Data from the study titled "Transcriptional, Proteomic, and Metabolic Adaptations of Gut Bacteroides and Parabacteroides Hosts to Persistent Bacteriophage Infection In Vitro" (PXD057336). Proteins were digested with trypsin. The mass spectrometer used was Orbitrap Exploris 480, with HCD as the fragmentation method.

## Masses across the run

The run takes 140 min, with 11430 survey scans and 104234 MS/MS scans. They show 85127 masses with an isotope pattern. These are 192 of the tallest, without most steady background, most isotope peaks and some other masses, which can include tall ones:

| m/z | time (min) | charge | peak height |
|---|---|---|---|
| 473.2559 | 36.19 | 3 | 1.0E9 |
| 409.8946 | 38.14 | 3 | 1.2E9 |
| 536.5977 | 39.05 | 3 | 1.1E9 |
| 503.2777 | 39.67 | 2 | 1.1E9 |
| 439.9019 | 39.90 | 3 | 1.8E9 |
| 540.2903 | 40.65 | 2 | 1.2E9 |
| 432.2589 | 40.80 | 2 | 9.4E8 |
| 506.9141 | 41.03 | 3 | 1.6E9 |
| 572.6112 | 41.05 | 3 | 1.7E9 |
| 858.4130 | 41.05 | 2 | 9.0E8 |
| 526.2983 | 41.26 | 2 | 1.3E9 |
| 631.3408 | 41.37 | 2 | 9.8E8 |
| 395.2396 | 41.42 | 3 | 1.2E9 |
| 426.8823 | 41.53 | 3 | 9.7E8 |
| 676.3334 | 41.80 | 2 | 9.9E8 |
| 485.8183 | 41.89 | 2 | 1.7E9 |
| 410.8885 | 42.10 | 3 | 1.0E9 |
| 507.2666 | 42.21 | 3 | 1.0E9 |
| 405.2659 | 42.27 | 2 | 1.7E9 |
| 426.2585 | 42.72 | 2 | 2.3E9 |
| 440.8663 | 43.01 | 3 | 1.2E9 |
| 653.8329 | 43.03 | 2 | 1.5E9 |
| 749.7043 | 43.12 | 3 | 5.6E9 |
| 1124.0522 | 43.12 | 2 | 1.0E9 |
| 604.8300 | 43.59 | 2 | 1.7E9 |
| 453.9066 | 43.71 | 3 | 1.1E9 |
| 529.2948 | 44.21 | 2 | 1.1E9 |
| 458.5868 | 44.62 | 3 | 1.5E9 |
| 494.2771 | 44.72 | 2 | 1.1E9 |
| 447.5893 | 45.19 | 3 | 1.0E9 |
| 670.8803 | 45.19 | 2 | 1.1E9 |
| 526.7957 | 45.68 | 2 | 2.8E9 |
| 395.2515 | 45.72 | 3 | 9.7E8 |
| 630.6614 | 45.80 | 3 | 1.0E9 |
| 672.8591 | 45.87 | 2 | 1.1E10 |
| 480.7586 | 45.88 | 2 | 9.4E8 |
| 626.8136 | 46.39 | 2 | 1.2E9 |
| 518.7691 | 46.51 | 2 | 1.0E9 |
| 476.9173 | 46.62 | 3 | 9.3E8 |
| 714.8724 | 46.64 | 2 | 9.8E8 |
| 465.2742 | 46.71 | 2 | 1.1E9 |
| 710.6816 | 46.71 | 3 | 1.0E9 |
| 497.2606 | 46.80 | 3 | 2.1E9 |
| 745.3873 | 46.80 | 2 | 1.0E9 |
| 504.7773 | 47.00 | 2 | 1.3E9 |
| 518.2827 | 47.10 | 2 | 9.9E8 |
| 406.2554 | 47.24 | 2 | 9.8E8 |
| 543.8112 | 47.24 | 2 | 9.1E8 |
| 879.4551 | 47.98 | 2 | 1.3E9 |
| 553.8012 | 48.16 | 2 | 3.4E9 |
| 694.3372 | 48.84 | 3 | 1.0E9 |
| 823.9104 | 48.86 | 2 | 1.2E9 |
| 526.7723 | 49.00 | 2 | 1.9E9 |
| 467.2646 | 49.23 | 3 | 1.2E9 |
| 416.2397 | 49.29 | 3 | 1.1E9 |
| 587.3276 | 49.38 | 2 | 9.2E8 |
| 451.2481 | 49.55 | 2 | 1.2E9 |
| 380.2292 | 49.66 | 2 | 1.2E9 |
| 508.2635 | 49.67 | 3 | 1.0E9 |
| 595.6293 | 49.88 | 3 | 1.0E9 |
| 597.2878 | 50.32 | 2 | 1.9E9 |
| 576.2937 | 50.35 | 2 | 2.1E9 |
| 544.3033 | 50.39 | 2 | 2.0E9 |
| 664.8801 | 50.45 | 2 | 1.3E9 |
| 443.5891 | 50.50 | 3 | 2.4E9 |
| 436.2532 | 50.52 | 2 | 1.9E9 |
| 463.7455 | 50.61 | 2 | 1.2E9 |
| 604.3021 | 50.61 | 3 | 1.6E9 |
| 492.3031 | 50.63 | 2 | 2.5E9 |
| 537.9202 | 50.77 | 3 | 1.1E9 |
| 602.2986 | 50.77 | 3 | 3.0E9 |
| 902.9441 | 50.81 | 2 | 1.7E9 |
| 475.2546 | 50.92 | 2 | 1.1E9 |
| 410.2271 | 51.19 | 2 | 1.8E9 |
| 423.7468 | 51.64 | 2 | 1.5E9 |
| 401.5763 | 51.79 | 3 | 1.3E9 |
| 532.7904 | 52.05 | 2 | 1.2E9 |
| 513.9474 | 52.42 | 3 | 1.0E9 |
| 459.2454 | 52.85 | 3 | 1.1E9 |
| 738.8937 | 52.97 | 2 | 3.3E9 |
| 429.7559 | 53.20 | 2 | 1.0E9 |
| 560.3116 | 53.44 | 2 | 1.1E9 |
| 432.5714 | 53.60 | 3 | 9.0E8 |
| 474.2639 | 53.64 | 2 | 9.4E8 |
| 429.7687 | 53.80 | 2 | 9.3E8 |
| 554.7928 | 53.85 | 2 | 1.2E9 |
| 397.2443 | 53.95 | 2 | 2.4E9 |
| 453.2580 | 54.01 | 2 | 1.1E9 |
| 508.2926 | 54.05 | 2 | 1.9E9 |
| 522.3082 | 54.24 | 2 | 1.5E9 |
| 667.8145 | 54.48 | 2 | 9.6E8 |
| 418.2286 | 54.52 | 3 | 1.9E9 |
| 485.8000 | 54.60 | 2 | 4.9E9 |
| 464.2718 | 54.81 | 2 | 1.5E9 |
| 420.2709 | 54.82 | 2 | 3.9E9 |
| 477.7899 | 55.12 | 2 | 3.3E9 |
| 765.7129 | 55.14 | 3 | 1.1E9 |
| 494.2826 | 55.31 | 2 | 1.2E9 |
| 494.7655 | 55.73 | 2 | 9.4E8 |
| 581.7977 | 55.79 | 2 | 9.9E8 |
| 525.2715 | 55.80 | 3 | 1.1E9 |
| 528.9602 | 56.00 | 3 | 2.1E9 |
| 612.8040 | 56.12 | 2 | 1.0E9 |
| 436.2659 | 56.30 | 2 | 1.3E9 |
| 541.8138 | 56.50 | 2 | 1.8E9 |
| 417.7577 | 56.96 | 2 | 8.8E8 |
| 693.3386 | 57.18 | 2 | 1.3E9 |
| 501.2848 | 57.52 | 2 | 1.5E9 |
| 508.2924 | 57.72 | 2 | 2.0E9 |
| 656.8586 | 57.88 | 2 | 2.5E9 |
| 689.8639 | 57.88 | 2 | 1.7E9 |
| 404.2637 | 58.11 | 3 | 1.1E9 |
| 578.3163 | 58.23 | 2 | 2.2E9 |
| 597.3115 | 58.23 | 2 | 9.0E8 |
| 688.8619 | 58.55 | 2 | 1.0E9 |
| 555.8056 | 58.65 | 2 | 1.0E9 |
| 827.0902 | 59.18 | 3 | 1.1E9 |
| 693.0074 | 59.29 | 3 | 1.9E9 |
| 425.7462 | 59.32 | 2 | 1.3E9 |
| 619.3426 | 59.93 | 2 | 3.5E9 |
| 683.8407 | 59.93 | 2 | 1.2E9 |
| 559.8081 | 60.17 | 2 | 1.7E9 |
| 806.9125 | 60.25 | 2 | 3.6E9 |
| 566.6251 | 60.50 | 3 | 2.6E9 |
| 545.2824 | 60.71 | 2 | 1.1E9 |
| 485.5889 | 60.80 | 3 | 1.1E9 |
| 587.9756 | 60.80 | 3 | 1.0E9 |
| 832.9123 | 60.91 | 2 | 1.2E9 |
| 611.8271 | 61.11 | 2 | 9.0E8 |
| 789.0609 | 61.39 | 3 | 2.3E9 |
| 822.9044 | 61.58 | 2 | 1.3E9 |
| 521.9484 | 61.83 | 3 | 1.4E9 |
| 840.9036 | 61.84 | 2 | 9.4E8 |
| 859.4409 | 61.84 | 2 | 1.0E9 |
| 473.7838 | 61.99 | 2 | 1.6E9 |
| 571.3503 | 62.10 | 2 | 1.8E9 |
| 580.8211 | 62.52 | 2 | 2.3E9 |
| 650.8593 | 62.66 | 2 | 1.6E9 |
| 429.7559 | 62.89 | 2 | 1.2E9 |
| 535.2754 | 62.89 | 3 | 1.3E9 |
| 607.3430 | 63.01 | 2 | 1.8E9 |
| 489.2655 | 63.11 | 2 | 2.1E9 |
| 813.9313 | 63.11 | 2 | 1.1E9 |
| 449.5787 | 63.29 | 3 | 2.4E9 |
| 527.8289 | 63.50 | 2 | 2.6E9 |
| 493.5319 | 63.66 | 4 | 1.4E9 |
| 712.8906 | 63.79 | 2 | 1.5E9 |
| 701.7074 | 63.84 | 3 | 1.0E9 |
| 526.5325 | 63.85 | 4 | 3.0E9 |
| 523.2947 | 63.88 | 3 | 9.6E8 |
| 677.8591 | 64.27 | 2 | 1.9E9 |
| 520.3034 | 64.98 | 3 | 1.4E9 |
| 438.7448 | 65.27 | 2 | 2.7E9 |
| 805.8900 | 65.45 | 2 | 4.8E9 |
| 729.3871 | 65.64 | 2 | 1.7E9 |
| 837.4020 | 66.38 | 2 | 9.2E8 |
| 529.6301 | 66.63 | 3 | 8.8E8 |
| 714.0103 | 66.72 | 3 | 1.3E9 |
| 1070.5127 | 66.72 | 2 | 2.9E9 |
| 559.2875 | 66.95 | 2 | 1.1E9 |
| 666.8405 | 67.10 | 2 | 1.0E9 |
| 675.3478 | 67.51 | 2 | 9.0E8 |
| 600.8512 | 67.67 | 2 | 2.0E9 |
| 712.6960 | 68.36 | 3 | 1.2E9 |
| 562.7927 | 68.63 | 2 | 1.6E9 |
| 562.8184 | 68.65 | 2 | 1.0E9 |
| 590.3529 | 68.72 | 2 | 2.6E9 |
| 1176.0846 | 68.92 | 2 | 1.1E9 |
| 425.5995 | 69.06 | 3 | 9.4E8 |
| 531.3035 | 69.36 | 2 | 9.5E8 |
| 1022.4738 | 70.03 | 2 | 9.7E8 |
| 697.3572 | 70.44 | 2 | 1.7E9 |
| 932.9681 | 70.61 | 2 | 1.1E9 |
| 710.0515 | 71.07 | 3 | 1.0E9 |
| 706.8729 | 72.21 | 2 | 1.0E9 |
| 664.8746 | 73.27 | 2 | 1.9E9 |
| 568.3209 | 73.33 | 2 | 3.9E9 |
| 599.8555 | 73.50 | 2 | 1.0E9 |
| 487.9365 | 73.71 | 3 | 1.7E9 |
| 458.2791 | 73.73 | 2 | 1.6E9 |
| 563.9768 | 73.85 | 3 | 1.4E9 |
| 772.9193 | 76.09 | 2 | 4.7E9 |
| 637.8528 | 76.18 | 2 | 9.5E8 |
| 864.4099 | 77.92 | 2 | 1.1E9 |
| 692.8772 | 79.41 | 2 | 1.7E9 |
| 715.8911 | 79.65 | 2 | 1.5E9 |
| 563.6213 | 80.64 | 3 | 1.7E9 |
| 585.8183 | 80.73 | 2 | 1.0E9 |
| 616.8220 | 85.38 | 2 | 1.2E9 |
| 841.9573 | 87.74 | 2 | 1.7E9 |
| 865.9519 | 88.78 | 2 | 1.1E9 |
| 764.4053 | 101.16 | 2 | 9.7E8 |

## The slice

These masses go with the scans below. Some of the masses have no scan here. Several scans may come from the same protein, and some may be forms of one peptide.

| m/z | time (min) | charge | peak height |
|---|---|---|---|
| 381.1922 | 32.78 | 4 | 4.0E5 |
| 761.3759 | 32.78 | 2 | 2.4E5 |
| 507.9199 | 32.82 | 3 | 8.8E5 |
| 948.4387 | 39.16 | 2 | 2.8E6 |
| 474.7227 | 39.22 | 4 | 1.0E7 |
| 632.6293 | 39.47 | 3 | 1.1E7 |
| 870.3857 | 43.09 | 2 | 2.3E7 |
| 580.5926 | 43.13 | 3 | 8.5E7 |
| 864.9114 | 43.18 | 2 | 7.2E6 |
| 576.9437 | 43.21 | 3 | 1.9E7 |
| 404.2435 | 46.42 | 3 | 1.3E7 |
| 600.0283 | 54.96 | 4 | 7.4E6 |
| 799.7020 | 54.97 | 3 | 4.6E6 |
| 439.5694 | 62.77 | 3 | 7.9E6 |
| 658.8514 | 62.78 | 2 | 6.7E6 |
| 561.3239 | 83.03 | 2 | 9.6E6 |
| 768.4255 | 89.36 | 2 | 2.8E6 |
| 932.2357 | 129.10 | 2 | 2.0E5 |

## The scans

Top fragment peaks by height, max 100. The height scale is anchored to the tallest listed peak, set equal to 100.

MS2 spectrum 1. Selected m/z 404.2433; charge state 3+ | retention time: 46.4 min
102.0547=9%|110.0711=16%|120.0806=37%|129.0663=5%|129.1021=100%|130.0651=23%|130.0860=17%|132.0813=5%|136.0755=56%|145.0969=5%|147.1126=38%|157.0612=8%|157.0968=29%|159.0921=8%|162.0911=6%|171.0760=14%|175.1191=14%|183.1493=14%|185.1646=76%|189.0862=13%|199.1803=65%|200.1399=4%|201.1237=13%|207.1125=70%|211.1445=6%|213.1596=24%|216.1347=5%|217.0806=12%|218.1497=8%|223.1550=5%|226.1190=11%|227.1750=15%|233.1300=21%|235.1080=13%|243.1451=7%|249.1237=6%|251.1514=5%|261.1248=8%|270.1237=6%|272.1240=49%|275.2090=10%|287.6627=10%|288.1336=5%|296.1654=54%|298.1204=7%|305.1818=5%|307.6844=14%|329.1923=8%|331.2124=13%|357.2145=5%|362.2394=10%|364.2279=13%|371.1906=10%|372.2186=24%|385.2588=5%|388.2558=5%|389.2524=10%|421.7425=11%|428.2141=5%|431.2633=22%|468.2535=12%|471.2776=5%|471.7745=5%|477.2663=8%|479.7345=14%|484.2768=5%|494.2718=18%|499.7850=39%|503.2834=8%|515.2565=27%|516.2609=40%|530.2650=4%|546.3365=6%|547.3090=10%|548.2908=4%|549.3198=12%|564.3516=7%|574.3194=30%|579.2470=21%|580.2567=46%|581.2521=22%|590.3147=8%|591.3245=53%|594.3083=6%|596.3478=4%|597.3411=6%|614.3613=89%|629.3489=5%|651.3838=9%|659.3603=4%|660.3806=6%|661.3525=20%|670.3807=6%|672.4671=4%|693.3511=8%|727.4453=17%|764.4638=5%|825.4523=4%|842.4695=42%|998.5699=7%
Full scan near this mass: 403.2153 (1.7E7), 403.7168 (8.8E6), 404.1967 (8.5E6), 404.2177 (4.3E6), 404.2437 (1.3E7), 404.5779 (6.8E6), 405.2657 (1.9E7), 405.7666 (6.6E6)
Best match: no confident match

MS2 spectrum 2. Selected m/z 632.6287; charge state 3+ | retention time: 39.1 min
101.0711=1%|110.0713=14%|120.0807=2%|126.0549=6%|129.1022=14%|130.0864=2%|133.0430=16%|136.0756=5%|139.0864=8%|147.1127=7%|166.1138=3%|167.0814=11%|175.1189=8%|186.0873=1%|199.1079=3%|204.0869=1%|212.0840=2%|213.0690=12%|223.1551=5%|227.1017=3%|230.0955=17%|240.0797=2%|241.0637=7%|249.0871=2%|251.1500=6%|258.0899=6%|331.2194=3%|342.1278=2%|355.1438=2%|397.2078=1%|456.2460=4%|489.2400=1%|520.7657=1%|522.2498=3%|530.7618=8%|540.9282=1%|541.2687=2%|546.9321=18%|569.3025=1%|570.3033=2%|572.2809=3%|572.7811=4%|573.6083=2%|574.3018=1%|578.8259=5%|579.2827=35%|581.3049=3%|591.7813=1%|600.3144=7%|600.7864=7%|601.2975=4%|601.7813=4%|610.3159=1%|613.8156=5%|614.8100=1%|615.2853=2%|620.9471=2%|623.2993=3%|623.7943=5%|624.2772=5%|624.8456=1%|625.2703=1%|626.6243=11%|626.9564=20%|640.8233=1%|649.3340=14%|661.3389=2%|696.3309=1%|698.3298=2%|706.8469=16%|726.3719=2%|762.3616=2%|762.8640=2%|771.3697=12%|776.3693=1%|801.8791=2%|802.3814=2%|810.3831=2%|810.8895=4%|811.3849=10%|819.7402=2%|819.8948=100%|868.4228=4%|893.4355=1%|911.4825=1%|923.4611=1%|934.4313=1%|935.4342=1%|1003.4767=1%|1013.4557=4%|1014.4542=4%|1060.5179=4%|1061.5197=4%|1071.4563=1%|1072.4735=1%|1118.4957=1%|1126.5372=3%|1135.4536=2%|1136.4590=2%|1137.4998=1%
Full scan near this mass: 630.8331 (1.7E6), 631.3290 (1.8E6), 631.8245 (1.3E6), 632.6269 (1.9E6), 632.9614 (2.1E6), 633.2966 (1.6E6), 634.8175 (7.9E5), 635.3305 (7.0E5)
Best match: C(+57.02)PPEDASVEHLSGGERR
Match confidence: very strong, 98%
Protein: Energy-dependent translational throttle protein EttA (ettA, A0A414ZVL0, Bacteroides intestinalis)
Peaks accounted for: y1 175.1189 | y2 331.2194 | y2^2+ 166.1138 | y5 574.3018 | y6 661.3389 | y8 911.4825 | y8^2+ 456.2460 | y9^2+ 520.7657 | y10^2+ 570.3033 | y11^2+ 613.8156 | y12^2+ 649.3340 | y13^2+ 706.8469 | y14^2+ 771.3697 | y15^2+ 819.8948 | y15^3+ 546.9321 | y16^2+ 868.4228 | y16^3+ 579.2827 | b2 258.0899 | b3 355.1438 | y12-NH3^2+ 640.8233 | y13-NH3^2+ 698.3298 | y14-H2O^2+ 762.3616 | y15-H2O^2+ 810.8895 | y15-NH3^2+ 811.3849 | b2-H2O 240.0797 | a1 133.0430 | a2 230.0955 | p-H2O^3+ 626.6243 | p-NH3^3+ 626.9564 | int. PE-CO 199.1079 | int. HL-CO 223.1551 | int. PE 227.1017 | int. HL 251.1500 | int. PED 342.1278 | imm H 110.0713 | y14-H2O^2+ 13C 762.8640

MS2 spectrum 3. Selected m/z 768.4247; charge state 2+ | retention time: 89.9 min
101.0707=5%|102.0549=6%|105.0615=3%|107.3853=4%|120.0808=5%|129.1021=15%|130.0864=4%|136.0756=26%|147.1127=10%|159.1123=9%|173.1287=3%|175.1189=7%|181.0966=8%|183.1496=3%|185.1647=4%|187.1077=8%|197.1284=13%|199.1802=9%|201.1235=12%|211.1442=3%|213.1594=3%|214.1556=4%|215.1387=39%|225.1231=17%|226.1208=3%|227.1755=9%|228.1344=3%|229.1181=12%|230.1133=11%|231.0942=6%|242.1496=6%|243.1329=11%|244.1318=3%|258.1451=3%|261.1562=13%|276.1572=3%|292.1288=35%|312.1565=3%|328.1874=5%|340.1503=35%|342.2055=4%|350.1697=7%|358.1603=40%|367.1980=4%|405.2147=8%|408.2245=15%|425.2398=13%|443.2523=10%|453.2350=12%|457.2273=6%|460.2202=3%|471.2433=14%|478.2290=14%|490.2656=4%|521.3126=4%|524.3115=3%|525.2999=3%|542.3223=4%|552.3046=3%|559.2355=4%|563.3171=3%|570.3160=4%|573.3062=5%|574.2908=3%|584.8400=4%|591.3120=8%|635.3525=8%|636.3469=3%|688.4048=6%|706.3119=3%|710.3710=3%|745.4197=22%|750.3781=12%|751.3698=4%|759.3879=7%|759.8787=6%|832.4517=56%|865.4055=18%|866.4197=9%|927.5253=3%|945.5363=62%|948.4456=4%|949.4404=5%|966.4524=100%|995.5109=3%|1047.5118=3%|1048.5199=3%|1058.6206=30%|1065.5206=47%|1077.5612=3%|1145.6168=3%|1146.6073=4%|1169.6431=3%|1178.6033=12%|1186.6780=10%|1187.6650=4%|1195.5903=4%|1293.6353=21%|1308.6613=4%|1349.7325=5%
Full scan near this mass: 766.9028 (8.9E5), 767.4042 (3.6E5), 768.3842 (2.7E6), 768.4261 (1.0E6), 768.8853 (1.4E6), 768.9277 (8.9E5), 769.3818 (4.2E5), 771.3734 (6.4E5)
Best match: SVYQIISGGTELIR
Match confidence: very strong, 99%
Protein: Energy-dependent translational throttle protein EttA (ettA, A0A414ZVL0, Bacteroides intestinalis)
Peaks accounted for: y1 175.1189 | y6 688.4048 | y7 745.4197 | y8 832.4517 | y9 945.5363 | y10 1058.6206 | y11 1186.6780 | y12 1349.7325 | b2 187.1077 | b3 350.1697 | b4 478.2290 | b5 591.3120 | y9-H2O 927.5253 | y11-NH3 1169.6431 | y11-H2O^2+ 584.8400 | b4-H2O 460.2202 | b5-H2O 573.3062 | b5-NH3 574.2908 | a2 159.1123 | a5 563.3171 | int. ISG 258.1451 | int. YQI 405.2147 | imm Q 101.0707 | imm E 102.0549 | imm Y 136.0756
Another precursor seems to contribute: ELDLVTDDNLFNK [z=2] - y1 147.1127 | b2 243.1329 | y2 261.1562 | b3 358.1603 | y3 408.2245 | b4 471.2433 | b5 570.3160 | y5 635.3525 | y6 750.3781 | y7 865.4055 | y8 966.4524 | y9 1065.5206 | y10 1178.6033 | y11 1293.6353

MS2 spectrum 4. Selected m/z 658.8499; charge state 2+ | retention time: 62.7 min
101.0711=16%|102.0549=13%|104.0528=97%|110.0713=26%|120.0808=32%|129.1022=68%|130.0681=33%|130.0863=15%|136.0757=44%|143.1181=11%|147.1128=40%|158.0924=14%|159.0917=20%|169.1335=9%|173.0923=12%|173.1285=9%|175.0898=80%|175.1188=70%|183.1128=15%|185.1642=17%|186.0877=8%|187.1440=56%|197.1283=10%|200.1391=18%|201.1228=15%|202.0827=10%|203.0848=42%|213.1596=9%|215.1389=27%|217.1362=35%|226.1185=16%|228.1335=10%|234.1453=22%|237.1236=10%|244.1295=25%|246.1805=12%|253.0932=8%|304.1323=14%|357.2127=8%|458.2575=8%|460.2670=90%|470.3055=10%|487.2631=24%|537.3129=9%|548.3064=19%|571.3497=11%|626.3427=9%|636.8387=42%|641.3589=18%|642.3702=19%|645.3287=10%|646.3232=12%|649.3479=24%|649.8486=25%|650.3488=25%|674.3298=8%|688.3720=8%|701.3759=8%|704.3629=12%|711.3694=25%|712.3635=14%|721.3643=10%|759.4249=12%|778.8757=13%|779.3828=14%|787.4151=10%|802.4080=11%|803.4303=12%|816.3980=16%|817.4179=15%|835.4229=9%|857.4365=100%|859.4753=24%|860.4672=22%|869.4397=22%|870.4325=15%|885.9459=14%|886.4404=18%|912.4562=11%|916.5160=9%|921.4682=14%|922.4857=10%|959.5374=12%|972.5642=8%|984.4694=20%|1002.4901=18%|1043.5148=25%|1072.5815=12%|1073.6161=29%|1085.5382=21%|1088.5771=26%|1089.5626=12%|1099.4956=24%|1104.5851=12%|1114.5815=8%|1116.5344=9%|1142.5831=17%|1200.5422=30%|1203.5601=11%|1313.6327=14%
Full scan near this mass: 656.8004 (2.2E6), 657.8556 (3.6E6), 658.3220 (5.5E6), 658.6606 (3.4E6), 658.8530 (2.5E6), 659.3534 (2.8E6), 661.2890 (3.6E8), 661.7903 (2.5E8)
Best match: TLERELDWVR
Match confidence: very strong, 99%
Protein: Energy-dependent translational throttle protein EttA (ettA, A0A414ZVL0, Bacteroides intestinalis)
Peaks accounted for: y1 175.1188 | y3 460.2670 | y5 688.3720 | y6 817.4179 | y7^2+ 487.2631 | b2 215.1389 | b7 857.4365 | b8 1043.5148 | b9 1142.5831 | y1-NH3 158.0924 | y8-NH3 1085.5382 | b2-H2O 197.1283 | a2 187.1440 | a9 1114.5815 | p-H2O^2+ 649.8486 | imm E 102.0549 | imm W 159.0917 | p-H2O^2+ 13C 650.3488
Another precursor seems to contribute: MATIDKLTNDGTYSNLSK [z=3] - y1 147.1128 | b2 203.0848 | y2 234.1453 | b3 304.1323 | y5 548.3064 | y6 711.3694 | y8 869.4397

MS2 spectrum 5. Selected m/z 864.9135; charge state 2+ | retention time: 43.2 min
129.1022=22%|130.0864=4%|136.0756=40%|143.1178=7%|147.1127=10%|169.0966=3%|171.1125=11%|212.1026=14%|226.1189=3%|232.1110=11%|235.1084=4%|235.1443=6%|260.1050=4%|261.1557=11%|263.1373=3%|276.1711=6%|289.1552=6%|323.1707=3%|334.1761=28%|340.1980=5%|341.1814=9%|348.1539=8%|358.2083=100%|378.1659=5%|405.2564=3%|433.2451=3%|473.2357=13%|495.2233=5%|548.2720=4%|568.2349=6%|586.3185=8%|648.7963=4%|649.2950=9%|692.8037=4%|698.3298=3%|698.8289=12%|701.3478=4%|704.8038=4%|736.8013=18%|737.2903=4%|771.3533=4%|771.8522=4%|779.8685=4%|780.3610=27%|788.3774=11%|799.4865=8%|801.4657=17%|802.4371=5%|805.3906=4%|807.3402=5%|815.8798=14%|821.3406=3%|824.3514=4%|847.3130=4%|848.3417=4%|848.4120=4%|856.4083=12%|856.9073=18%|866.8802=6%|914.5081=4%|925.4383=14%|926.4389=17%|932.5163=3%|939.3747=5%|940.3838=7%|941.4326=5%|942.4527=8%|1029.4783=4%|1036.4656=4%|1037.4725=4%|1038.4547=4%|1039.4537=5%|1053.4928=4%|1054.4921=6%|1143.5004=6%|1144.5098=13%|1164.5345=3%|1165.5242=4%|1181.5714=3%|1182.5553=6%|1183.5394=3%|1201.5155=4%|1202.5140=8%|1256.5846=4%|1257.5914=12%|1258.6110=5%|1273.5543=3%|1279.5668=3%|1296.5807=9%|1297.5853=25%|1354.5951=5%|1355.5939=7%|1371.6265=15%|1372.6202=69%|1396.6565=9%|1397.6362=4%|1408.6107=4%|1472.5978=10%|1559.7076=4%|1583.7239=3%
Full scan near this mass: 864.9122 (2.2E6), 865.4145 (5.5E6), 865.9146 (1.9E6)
Best match: VAYVDQQHSDIDPNK
Match confidence: very strong, 99%
Protein: Energy-dependent translational throttle protein EttA (ettA, A0A414ZVL0, Bacteroides intestinalis)
Peaks accounted for: y1 147.1127 | y2 261.1557 | y3 358.2083 | y4 473.2357 | y5 586.3185 | y6 701.3478 | y7 788.3774 | y8 925.4383 | y9 1053.4928 | y11 1296.5807 | y11^2+ 648.7963 | y12^2+ 698.3298 | y13^2+ 779.8685 | b2 171.1125 | b3 334.1761 | b4 433.2451 | b5 548.2720 | b10 1143.5004 | b11 1256.5846 | b12 1371.6265 | y1-H2O 129.1022 | y1-NH3 130.0864 | y3-H2O 340.1980 | y3-NH3 341.1814 | y7-NH3 771.3533 | y9-NH3 1036.4656 | y10-NH3 1164.5345 | y11-NH3 1279.5668 | b12-NH3 1354.5951 | a2 143.1178 | p-NH3^2+ 856.4083 | int. YVD 378.1659 | imm Y 136.0756 | p-NH3^2+ 13C 856.9073 | y9-NH3 13C 1037.4725 | b12-NH3 13C 1355.5939

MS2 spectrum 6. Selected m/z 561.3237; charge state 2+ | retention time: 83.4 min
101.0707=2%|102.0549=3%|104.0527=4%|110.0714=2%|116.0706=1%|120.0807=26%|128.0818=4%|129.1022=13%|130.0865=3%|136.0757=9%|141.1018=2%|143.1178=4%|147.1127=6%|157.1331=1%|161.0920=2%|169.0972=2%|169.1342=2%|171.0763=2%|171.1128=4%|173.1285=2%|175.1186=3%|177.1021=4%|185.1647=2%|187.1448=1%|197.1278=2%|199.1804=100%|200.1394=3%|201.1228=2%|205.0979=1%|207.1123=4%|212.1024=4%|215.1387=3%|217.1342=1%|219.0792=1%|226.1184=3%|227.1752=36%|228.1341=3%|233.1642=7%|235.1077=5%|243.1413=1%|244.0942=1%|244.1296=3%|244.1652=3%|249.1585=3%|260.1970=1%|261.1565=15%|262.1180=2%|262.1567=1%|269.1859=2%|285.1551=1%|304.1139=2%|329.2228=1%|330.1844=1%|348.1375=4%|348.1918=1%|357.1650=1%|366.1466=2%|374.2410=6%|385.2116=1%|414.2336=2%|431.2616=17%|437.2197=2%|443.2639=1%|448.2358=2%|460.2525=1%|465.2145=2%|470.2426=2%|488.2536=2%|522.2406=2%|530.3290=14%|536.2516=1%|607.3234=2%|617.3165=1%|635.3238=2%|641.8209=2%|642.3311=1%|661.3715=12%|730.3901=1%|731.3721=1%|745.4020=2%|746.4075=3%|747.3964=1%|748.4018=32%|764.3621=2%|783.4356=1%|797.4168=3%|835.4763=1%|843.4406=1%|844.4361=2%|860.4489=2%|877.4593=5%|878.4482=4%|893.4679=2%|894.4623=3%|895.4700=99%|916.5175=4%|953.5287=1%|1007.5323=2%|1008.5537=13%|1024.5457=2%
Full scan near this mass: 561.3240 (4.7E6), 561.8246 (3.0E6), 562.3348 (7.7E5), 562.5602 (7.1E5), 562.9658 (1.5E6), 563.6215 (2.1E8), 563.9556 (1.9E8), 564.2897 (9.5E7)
Best match: IIFSMVGLNK
Match confidence: very strong, 99%
Protein: Energy-dependent translational throttle protein EttA (ettA, A0A414ZVL0, Bacteroides intestinalis)
Peaks accounted for: y1 147.1127 | y2 261.1565 | y4 431.2616 | y5 530.3290 | y6 661.3715 | y8 895.4700 | y8^2+ 448.2358 | y9 1008.5537 | b2 227.1752 | b3 374.2410 | b7 748.4018 | y1-H2O 129.1022 | y1-NH3 130.0865 | y2-NH3 244.1296 | y4-NH3 414.2336 | y7-NH3 731.3721 | y8-H2O 877.4593 | y8-NH3 878.4482 | b4-H2O 443.2639 | b7-H2O 730.3901 | a2 199.1804 | int. GL-CO 143.1178 | int. GL 171.1128 | int. LN-CO 200.1394 | int. FS-CO 207.1123 | int. SM 219.0792 | int. LN 228.1341 | int. FS 235.1077 | int. GLN 285.1551 | int. FSM-H2O 348.1375 | int. IFS 348.1918 | int. FSM 366.1466 | int. FSMV 465.2145 | imm M 104.0527 | imm F 120.0807

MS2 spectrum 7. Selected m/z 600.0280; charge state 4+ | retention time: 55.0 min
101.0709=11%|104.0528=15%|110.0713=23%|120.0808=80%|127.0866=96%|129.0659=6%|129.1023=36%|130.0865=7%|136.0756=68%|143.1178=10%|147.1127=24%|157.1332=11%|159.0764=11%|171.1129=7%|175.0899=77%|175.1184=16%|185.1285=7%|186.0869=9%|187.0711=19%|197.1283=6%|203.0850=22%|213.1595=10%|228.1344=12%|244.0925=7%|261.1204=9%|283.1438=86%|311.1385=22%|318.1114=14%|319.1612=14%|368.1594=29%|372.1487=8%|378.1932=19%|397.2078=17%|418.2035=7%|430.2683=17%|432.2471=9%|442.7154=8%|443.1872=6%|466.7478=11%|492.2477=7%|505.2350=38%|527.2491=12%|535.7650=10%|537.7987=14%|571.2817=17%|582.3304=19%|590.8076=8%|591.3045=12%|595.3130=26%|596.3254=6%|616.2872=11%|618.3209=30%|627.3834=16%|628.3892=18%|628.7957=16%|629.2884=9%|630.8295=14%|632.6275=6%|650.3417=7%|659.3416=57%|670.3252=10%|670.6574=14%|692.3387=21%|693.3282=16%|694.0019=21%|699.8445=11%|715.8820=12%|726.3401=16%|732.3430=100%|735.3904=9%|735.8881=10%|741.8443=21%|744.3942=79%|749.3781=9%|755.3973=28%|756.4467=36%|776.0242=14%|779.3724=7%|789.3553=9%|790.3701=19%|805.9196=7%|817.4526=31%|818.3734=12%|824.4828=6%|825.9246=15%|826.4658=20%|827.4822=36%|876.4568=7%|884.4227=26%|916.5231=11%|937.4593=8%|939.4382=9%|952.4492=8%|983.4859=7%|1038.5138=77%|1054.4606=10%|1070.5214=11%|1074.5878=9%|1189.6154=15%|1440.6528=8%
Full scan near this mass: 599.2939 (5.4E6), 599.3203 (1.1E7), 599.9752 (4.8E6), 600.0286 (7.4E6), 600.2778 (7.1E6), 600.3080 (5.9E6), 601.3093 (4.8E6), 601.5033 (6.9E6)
Best match: AMDALRC(+57.02)PPEDASVEHLSGGER
Match confidence: very strong, 99%
Protein: Energy-dependent translational throttle protein EttA (ettA, A0A414ZVL0, Bacteroides intestinalis)
Peaks accounted for: y1 175.1184 | y4 418.2035 | y5 505.2350 | y6 618.3209 | y7^2+ 378.1932 | y8 884.4227 | y8^2+ 442.7154 | y9 983.4859 | y9^2+ 492.2477 | y10 1070.5214 | y10^2+ 535.7650 | y11^2+ 571.2817 | y12^2+ 628.7957 | y14^2+ 741.8443 | y15^2+ 790.3701 | y15^3+ 527.2491 | y17^3+ 632.6275 | y18^3+ 670.3252 | y19^3+ 694.0019 | y20^3+ 732.3430 | y21^3+ 776.0242 | b2 203.0850 | b3 318.1114 | b7 818.3734 | y17-H2O^2+ 939.4382 | a2 175.0899 | int. GGE 244.0925 | imm M 104.0528 | imm H 110.0713 | y18^3+ 13C 670.6574
Another precursor seems to contribute: FYGLGADGTVGANKNSVK [z=3] - y1 147.1127 | b2 311.1385 | b3 368.1594 | y8 817.4526 | y9 916.5231 | y11 1074.5878 | y12 1189.6154

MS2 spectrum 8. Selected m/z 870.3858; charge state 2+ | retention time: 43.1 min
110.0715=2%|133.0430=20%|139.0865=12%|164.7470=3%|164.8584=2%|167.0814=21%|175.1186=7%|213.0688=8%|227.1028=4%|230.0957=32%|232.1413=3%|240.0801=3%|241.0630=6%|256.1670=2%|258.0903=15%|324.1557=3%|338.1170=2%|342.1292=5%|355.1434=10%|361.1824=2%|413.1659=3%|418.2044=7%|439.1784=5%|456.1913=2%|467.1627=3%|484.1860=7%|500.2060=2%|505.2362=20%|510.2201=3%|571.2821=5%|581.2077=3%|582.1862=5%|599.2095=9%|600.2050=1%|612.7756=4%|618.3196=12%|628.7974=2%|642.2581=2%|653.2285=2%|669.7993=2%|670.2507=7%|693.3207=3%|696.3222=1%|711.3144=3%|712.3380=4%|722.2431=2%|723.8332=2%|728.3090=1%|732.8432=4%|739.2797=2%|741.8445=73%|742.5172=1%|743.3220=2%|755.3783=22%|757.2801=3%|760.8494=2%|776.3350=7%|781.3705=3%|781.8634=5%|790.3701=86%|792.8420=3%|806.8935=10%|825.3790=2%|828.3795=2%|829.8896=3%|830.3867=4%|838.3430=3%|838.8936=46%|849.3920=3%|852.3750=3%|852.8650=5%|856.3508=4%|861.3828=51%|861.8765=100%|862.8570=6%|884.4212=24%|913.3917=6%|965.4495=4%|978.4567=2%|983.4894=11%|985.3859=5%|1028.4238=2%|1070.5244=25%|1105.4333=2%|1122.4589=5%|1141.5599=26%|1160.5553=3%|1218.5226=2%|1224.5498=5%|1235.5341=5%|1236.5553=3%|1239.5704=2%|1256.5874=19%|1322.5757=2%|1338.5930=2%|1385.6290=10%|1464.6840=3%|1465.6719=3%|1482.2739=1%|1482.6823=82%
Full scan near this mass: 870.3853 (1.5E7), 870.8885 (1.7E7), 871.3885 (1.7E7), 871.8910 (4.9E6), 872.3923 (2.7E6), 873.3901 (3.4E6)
Against scan 2, this peptide measures about 156.11 Da lighter. The peaks in common include that scan's b2, b3 and y1. Shifted by that mass, divided by the ion's charge: that scan's y5 to 418.2044 (y4 here), y6 to 505.2362 (y5 here), y8 to 755.3783 (y7 here), y12^2+ to 571.2821 (y11^2+ here), y13^2+ to 628.7974 (y12^2+ here).
Best match: C(+57.02)PPEDASVEHLSGGER
Match confidence: very strong, 99%
Protein: Energy-dependent translational throttle protein EttA (ettA, A0A414ZVL0, Bacteroides intestinalis)
Peaks accounted for: y1 175.1186 | y3 361.1824 | y4 418.2044 | y5 505.2362 | y6 618.3196 | y7 755.3783 | y8 884.4212 | y9 983.4894 | y10 1070.5244 | y11 1141.5599 | y11^2+ 571.2821 | y12 1256.5874 | y12^2+ 628.7974 | y13 1385.6290 | y13^2+ 693.3207 | y14 1482.6823 | y14^2+ 741.8445 | y15^2+ 790.3701 | b2 258.0903 | b3 355.1434 | b4 484.1860 | b5 599.2095 | b6 670.2507 | b7 757.2801 | b8 856.3508 | b9 985.3859 | b10 1122.4589 | b11 1235.5341 | b12 1322.5757 | y12-NH3 1239.5704 | y14-H2O 1464.6840 | y14-H2O^2+ 732.8432 | y15-H2O^2+ 781.3705 | y15-NH3^2+ 781.8634 | b2-H2O 240.0801 | b5-H2O 581.2077 | b8-H2O 838.3430 | a1 133.0430 | a2 230.0957 | a4 456.1913 | a6 642.2581 | p-H2O^2+ 861.3828 | p-NH3^2+ 861.8765 | int. PE 227.1028 | int. PPE 324.1557 | int. PED 342.1292 | int. PEDA 413.1659 | int. PPEDA 510.2201 | imm H 110.0715
Another precursor seems to contribute: GVVM(+15.99)NPVDHPM(+15.99)GGGEGR [z=2] - y2 232.1413 | b3 256.1670 | y8 776.3350 | y9 913.3917 | b9 965.4495 | y10 1028.4238 | y12 1224.5498 | y13 1338.5930

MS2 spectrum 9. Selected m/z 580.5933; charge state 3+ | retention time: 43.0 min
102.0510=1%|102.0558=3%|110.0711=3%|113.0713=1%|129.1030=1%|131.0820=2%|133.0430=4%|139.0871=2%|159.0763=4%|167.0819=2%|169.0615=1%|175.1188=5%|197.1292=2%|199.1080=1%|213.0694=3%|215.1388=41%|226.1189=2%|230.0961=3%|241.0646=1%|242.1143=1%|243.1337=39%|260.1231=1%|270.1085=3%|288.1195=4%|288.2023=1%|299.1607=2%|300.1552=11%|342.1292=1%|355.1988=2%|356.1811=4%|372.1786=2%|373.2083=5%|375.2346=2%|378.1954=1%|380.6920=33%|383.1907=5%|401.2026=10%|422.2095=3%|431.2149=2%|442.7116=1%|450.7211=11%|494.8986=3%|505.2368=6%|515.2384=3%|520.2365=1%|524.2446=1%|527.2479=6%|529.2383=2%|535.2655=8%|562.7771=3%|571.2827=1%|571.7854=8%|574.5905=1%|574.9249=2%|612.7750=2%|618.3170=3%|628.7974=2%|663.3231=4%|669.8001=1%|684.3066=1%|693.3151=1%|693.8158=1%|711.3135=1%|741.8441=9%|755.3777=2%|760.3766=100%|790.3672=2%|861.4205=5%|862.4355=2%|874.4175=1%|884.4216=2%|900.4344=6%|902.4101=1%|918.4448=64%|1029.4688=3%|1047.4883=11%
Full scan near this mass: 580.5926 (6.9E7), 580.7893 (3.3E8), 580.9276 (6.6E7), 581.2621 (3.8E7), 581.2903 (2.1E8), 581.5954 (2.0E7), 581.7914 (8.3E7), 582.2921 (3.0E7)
Same neutral mass as scan 8, at another charge and at about the same time. Shared peaks include that scan's y6, y7, y8, y11^2+, y12^2+, y13^2+, y14^2+ and y15^2+.
Best match: C(+57.02)PPEDASVEHLSGGER
Match confidence: strong, 90%
Protein: Energy-dependent translational throttle protein EttA (ettA, A0A414ZVL0, Bacteroides intestinalis)
Peaks accounted for: y1 175.1188 | y5 505.2368 | y6 618.3170 | y7 755.3777 | y7^2+ 378.1954 | y8 884.4216 | y8^2+ 442.7116 | y11^2+ 571.2827 | y12^2+ 628.7974 | y13^2+ 693.3151 | y14^2+ 741.8441 | y14^3+ 494.8986 | y15^2+ 790.3672 | y10-NH3^2+ 527.2479 | y13-H2O^2+ 684.3066 | a1 133.0430 | a2 230.0961 | p-H2O^3+ 574.5905 | imm E 102.0558 | imm H 110.0711 | p-H2O^3+ 13C 574.9249 | y13^2+ 13C 693.8158

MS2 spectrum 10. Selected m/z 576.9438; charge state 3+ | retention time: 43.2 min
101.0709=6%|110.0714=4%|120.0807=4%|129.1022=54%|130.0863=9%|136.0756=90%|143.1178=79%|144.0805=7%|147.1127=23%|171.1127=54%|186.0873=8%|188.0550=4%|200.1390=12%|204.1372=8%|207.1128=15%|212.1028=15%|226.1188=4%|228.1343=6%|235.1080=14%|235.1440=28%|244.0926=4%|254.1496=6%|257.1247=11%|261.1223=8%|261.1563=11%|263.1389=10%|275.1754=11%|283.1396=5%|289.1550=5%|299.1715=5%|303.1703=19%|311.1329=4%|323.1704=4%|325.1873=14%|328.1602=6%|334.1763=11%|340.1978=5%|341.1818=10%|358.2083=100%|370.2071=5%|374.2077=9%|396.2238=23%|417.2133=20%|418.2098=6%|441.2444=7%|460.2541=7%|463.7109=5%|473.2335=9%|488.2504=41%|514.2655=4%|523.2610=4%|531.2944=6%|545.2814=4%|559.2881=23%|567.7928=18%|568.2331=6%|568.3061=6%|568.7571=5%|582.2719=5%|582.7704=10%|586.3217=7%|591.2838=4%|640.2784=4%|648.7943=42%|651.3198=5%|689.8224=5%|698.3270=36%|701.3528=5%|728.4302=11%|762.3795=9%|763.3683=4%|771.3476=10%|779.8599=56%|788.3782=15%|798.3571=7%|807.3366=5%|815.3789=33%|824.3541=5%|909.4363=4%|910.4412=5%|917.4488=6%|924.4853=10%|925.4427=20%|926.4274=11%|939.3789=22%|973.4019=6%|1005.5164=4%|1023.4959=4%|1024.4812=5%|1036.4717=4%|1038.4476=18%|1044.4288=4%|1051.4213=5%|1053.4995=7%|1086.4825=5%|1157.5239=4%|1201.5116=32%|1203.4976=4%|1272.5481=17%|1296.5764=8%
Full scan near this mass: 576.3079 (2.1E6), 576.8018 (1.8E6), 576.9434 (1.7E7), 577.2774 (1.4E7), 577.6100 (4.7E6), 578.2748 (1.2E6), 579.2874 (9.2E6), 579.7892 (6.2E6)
The same neutral mass as scan 5, at another charge and at about the same time. The peaks in common include scan 5's y6, y7, y8, y9, y11, y11^2+, y12^2+ and y13^2+.
Best match: VAYVDQQHSDIDPNK
Match confidence: very strong, 99%
Protein: Energy-dependent translational throttle protein EttA (ettA, A0A414ZVL0, Bacteroides intestinalis)
Peaks accounted for: y1 147.1127 | y2 261.1563 | y3 358.2083 | y4 473.2335 | y5 586.3217 | y6 701.3528 | y7 788.3782 | y8 925.4427 | y9 1053.4995 | y10^2+ 591.2838 | y11 1296.5764 | y11^2+ 648.7943 | y12^2+ 698.3270 | y13^2+ 779.8599 | y14^2+ 815.3789 | b2 171.1127 | b3 334.1763 | y1-H2O 129.1022 | y1-NH3 130.0863 | y3-H2O 340.1978 | y3-NH3 341.1818 | y5-H2O 568.3061 | y7-NH3 771.3476 | y9-NH3 1036.4717 | y10-H2O^2+ 582.2719 | y10-NH3^2+ 582.7704 | y11-NH3^2+ 640.2784 | y12-NH3^2+ 689.8224 | a2 143.1178 | int. AY-CO 207.1128 | int. PN 212.1028 | int. AY 235.1080 | int. YV-CO 235.1440 | int. DQ 244.0926 | int. QQ 257.1247 | int. YV 263.1389 | imm Q 101.0709 | imm H 110.0714 | imm Y 136.0756

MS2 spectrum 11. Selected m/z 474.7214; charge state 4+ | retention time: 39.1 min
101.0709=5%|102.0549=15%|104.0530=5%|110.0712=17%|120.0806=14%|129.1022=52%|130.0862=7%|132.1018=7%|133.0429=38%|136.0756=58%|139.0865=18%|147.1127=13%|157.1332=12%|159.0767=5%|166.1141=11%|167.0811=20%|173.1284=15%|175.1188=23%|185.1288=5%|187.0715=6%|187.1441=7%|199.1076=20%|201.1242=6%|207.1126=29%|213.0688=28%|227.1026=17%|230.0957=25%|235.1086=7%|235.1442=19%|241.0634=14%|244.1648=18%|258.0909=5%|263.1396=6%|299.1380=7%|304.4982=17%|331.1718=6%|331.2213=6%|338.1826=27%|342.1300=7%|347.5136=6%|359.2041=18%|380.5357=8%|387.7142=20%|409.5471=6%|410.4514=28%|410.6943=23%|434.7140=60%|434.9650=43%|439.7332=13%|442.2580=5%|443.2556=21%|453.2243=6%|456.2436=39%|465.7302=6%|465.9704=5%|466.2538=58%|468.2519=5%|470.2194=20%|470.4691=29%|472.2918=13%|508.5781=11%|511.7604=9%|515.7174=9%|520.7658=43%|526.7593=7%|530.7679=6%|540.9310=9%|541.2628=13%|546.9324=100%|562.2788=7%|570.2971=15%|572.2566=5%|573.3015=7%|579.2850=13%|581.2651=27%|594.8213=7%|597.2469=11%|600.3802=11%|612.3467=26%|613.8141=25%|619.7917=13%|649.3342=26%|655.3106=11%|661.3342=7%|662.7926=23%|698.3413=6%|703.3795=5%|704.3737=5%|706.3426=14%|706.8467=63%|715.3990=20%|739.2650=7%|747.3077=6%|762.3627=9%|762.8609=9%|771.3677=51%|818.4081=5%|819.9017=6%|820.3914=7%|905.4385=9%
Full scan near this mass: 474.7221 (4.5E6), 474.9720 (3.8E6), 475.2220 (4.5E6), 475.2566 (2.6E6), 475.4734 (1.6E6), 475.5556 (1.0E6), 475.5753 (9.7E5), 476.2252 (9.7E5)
The same neutral mass as scan 2, at another charge and at about the same time. The peaks in common include scan 2's y10^2+, y11^2+, y12^2+, y13^2+, y14^2+, y15^2+, y15^3+ and y16^3+.
Best match: C(+57.02)PPEDASVEHLSGGERR
Match confidence: very strong, 99%
Protein: Energy-dependent translational throttle protein EttA (ettA, A0A414ZVL0, Bacteroides intestinalis)
Peaks accounted for: y1 175.1188 | y2 331.2213 | y2^2+ 166.1141 | y6 661.3342 | y6^2+ 331.1718 | y7^2+ 387.7142 | y8^2+ 456.2436 | y8^3+ 304.4982 | y9^2+ 520.7658 | y9^3+ 347.5136 | y10^2+ 570.2971 | y10^3+ 380.5357 | y11^2+ 613.8141 | y11^3+ 409.5471 | y12^2+ 649.3342 | y13^2+ 706.8467 | y14^2+ 771.3677 | y15^2+ 819.9017 | y15^3+ 546.9324 | y15^4+ 410.4514 | y16^3+ 579.2850 | y16^4+ 434.7140 | b2 258.0909 | y9-H2O^2+ 511.7604 | y14-H2O^2+ 762.3627 | y14-NH3^2+ 762.8609 | b7-H2O 739.2650 | a1 133.0429 | a2 230.0957 | p-H2O^4+ 470.2194 | p-NH3^4+ 470.4691 | int. HLS 338.1826 | int. PED 342.1300 | int. PPEDAS 597.2469 | imm E 102.0549 | imm H 110.0712 | y16^4+ 13C 434.9650

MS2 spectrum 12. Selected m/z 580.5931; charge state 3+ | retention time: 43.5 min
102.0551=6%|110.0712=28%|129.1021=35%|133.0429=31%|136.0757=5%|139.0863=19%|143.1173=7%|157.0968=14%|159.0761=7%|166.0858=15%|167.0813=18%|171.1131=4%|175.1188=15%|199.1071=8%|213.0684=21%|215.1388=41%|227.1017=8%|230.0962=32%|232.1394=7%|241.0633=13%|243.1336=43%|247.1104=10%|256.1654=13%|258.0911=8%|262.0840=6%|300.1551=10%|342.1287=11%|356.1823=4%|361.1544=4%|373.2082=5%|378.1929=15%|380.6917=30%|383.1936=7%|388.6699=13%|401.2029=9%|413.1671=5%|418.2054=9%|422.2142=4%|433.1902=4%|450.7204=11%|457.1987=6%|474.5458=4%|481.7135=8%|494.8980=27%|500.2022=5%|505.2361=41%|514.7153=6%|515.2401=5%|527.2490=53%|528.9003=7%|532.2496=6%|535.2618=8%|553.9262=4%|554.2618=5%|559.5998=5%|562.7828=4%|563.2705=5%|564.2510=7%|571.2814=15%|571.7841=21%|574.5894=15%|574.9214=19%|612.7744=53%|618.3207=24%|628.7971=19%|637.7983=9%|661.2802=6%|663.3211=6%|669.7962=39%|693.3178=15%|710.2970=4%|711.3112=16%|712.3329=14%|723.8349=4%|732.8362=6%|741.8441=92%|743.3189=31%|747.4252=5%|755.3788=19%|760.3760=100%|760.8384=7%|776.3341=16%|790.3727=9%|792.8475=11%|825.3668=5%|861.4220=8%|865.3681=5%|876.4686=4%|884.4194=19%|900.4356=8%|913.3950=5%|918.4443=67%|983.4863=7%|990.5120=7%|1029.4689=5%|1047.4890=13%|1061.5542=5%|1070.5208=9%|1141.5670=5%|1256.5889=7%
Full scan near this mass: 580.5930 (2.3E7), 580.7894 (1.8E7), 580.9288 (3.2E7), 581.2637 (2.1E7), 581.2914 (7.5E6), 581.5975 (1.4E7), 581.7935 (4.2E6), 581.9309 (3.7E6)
The same neutral mass as scan 8, at another charge and at about the same time. Recurring here: scan 8's y10, y11, y11^2+, y12, y12^2+, y13^2+, y14^2+ and y15^2+.
Best match: C(+57.02)PPEDASVEHLSGGER
Match confidence: very strong, 99%
Protein: Energy-dependent translational throttle protein EttA (ettA, A0A414ZVL0, Bacteroides intestinalis)
Peaks accounted for: y1 175.1188 | y4 418.2054 | y5 505.2361 | y6 618.3207 | y7 755.3788 | y7^2+ 378.1929 | y8 884.4194 | y9 983.4863 | y10 1070.5208 | y11 1141.5670 | y11^2+ 571.2814 | y12 1256.5889 | y12^2+ 628.7971 | y13^2+ 693.3178 | y14^2+ 741.8441 | y14^3+ 494.8980 | y15^2+ 790.3727 | b2 258.0911 | y10-NH3^2+ 527.2490 | y14-H2O^2+ 732.8362 | a1 133.0429 | a2 230.0962 | p-H2O^3+ 574.5894 | p-NH3^3+ 574.9214 | int. PED 342.1287 | int. PEDA 413.1671 | int. PEDAS 500.2022 | imm E 102.0551 | imm H 110.0712 | y11^2+ 13C 571.7841
Another precursor seems to contribute: GVVM(+15.99)NPVDHPM(+15.99)GGGEGR [z=3] - b2 157.0968 | y2 232.1394 | b3 256.1654 | y6 532.2496 | y8 776.3341 | y9 913.3950

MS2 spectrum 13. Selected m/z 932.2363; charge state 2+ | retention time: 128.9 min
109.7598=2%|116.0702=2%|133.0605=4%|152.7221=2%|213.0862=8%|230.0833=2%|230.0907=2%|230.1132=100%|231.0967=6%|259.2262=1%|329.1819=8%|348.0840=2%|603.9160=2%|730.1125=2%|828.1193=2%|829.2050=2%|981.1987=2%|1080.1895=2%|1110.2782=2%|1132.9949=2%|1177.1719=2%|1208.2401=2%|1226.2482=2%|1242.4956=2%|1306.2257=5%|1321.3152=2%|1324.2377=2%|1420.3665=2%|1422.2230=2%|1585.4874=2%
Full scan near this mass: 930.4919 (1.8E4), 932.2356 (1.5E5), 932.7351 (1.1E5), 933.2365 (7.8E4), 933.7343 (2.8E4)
Best match: no peptide assigned

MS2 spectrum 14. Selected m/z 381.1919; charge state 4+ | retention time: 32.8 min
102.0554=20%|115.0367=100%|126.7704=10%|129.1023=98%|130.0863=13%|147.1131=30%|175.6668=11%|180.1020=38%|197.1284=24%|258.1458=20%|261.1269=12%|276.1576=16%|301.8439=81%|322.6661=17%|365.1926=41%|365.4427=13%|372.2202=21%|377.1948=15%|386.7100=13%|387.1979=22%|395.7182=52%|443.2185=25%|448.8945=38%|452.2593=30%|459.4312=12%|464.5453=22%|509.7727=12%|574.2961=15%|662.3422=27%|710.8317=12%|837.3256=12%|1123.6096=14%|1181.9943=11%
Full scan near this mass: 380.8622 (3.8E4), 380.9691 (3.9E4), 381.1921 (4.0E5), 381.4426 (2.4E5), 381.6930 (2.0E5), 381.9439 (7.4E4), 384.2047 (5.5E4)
Best match: LM(+15.99)NEDIKEKEEK
Match confidence: very strong, 99%
Protein: Energy-dependent translational throttle protein EttA (ettA, A0A414ZVL0, Bacteroides intestinalis)
Peaks accounted for: y1 147.1131 | y2 276.1576 | y5 662.3422 | y6^2+ 395.7182 | y7^2+ 452.2593 | y7^3+ 301.8439 | y8^2+ 509.7727 | y9^2+ 574.2961 | b2 261.1269 | y1-H2O 129.1023 | y1-NH3 130.0863 | y2-H2O 258.1458 | y5-H2O^2+ 322.6661 | y6-H2O^2+ 386.7100 | b2-CH4SO 197.1284 | p-CH4SO^4+ 365.1926 | imm E 102.0554 | p-CH4SO^4+ 13C 365.4427

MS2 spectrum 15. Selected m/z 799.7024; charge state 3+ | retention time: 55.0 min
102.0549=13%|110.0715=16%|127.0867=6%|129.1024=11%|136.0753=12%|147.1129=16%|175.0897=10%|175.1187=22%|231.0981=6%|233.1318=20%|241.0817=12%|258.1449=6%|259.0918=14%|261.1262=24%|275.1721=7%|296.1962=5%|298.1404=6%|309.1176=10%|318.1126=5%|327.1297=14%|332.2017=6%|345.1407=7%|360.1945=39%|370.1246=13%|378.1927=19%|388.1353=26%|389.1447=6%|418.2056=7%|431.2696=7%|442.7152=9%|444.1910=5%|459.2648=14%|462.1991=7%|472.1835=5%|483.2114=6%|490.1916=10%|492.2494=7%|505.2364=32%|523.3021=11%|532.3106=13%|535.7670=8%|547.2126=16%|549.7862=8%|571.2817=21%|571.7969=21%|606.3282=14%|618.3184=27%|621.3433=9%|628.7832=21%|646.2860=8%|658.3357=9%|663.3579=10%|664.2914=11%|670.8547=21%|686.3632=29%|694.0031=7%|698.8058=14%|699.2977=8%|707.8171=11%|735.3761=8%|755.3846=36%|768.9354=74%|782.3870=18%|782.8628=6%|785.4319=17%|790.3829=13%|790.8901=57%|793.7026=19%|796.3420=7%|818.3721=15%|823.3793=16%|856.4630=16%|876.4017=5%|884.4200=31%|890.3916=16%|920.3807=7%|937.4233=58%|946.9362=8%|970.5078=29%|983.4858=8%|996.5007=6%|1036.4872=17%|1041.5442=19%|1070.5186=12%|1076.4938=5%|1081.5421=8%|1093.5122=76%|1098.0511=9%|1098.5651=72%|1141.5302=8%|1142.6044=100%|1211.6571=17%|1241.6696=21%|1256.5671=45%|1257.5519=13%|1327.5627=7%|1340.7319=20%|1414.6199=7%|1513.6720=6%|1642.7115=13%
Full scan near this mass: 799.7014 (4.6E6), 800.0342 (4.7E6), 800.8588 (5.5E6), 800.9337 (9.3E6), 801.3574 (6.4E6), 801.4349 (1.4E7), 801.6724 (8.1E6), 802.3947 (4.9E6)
Same neutral mass as scan 7, in a different charge state and at about the same time. The peaks in common include that scan's y8^2+, y9, y9^2+, y10, y10^2+, y11^2+, y15^2+ and y19^3+.
Best match: AMDALRC(+57.02)PPEDASVEHLSGGER
Match confidence: very strong, 99%
Protein: Energy-dependent translational throttle protein EttA (ettA, A0A414ZVL0, Bacteroides intestinalis)
Peaks accounted for: y1 175.1187 | y4 418.2056 | y5 505.2364 | y6 618.3184 | y7 755.3846 | y7^2+ 378.1927 | y8 884.4200 | y8^2+ 442.7152 | y9 983.4858 | y9^2+ 492.2494 | y10 1070.5186 | y10^2+ 535.7670 | y11^2+ 571.2817 | y12 1256.5671 | y15^2+ 790.3829 | y19^3+ 694.0031 | b3 318.1126 | b4 389.1447 | b6 658.3357 | b7 818.3721 | b10 1141.5302 | b11^2+ 628.7832 | b12 1327.5627 | b12^2+ 664.2914 | b13 1414.6199 | b13^2+ 707.8171 | b14 1513.6720 | b15 1642.7115 | b16^2+ 890.3916 | b17^2+ 946.9362 | b13-H2O^2+ 698.8058 | b13-NH3^2+ 699.2977 | a2 175.0897 | p-H2O^3+ 793.7026 | int. ASV 258.1449 | imm E 102.0549 | imm H 110.0715

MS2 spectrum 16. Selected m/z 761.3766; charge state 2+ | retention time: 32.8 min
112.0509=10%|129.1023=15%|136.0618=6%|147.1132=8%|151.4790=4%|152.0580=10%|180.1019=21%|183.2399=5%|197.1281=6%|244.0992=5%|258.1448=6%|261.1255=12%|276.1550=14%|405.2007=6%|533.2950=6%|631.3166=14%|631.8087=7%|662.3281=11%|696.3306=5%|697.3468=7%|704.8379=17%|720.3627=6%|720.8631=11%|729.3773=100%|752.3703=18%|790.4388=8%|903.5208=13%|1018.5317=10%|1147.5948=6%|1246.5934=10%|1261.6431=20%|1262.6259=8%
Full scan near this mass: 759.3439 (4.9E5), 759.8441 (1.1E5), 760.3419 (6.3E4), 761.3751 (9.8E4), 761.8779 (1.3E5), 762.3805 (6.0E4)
Same neutral mass as scan 14, at another charge and at about the same time. Recurring here: that scan's b2, y1, y2 and y5.
Best match: LM(+15.99)NEDIKEKEEK
Match confidence: very strong, 99%
Protein: Energy-dependent translational throttle protein EttA (ettA, A0A414ZVL0, Bacteroides intestinalis)
Peaks accounted for: y1 147.1132 | y2 276.1550 | y3 405.2007 | y4 533.2950 | y5 662.3281 | y6 790.4388 | y7 903.5208 | y8 1018.5317 | y9 1147.5948 | y10 1261.6431 | y10^2+ 631.3166 | y11^2+ 704.8379 | b2 261.1255 | b10 1246.5934 | y1-H2O 129.1023 | y2-H2O 258.1448 | y11-NH3^2+ 696.3306 | b2-CH4SO 197.1281 | p-CH4SO^2+ 729.3773 | p-H2O^2+ 752.3703

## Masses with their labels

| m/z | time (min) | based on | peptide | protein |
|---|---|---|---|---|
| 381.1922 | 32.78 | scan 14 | LM(+15.99)NEDIKEKEEK | ettA |
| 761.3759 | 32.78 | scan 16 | LM(+15.99)NEDIKEKEEK | ettA |
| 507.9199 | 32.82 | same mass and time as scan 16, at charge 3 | LM(+15.99)NEDIKEKEEK | ettA |
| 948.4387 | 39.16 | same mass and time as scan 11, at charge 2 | C(+57.02)PPEDASVEHLSGGERR | ettA |
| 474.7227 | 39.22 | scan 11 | C(+57.02)PPEDASVEHLSGGERR | ettA |
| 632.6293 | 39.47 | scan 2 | C(+57.02)PPEDASVEHLSGGERR | ettA |
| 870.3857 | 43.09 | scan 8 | C(+57.02)PPEDASVEHLSGGER | ettA |
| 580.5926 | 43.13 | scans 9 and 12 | C(+57.02)PPEDASVEHLSGGER | ettA |
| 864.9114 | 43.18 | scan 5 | VAYVDQQHSDIDPNK | ettA |
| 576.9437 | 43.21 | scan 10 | VAYVDQQHSDIDPNK | ettA |
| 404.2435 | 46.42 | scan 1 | no label | - |
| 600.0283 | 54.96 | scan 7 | AMDALRC(+57.02)PPEDASVEHLSGGER | ettA |
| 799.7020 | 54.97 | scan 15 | AMDALRC(+57.02)PPEDASVEHLSGGER | ettA |
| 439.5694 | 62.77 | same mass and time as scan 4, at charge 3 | TLERELDWVR | ettA |
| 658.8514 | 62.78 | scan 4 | TLERELDWVR | ettA |
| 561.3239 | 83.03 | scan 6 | IIFSMVGLNK | ettA |
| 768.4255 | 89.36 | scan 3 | SVYQIISGGTELIR | ettA |
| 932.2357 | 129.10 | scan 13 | no label | - |

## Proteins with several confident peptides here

- Scans 2, 3, 4, 5, 6, 7, 8, 9, 10, 11, 12, 14, 15 and 16: 8 peptides of Energy-dependent translational throttle protein EttA (ettA, A0A414ZVL0, Bacteroides intestinalis). These scans cover residues 9-18, 158-180, 279-288, 308-319 and 399-427 of its 565 residues.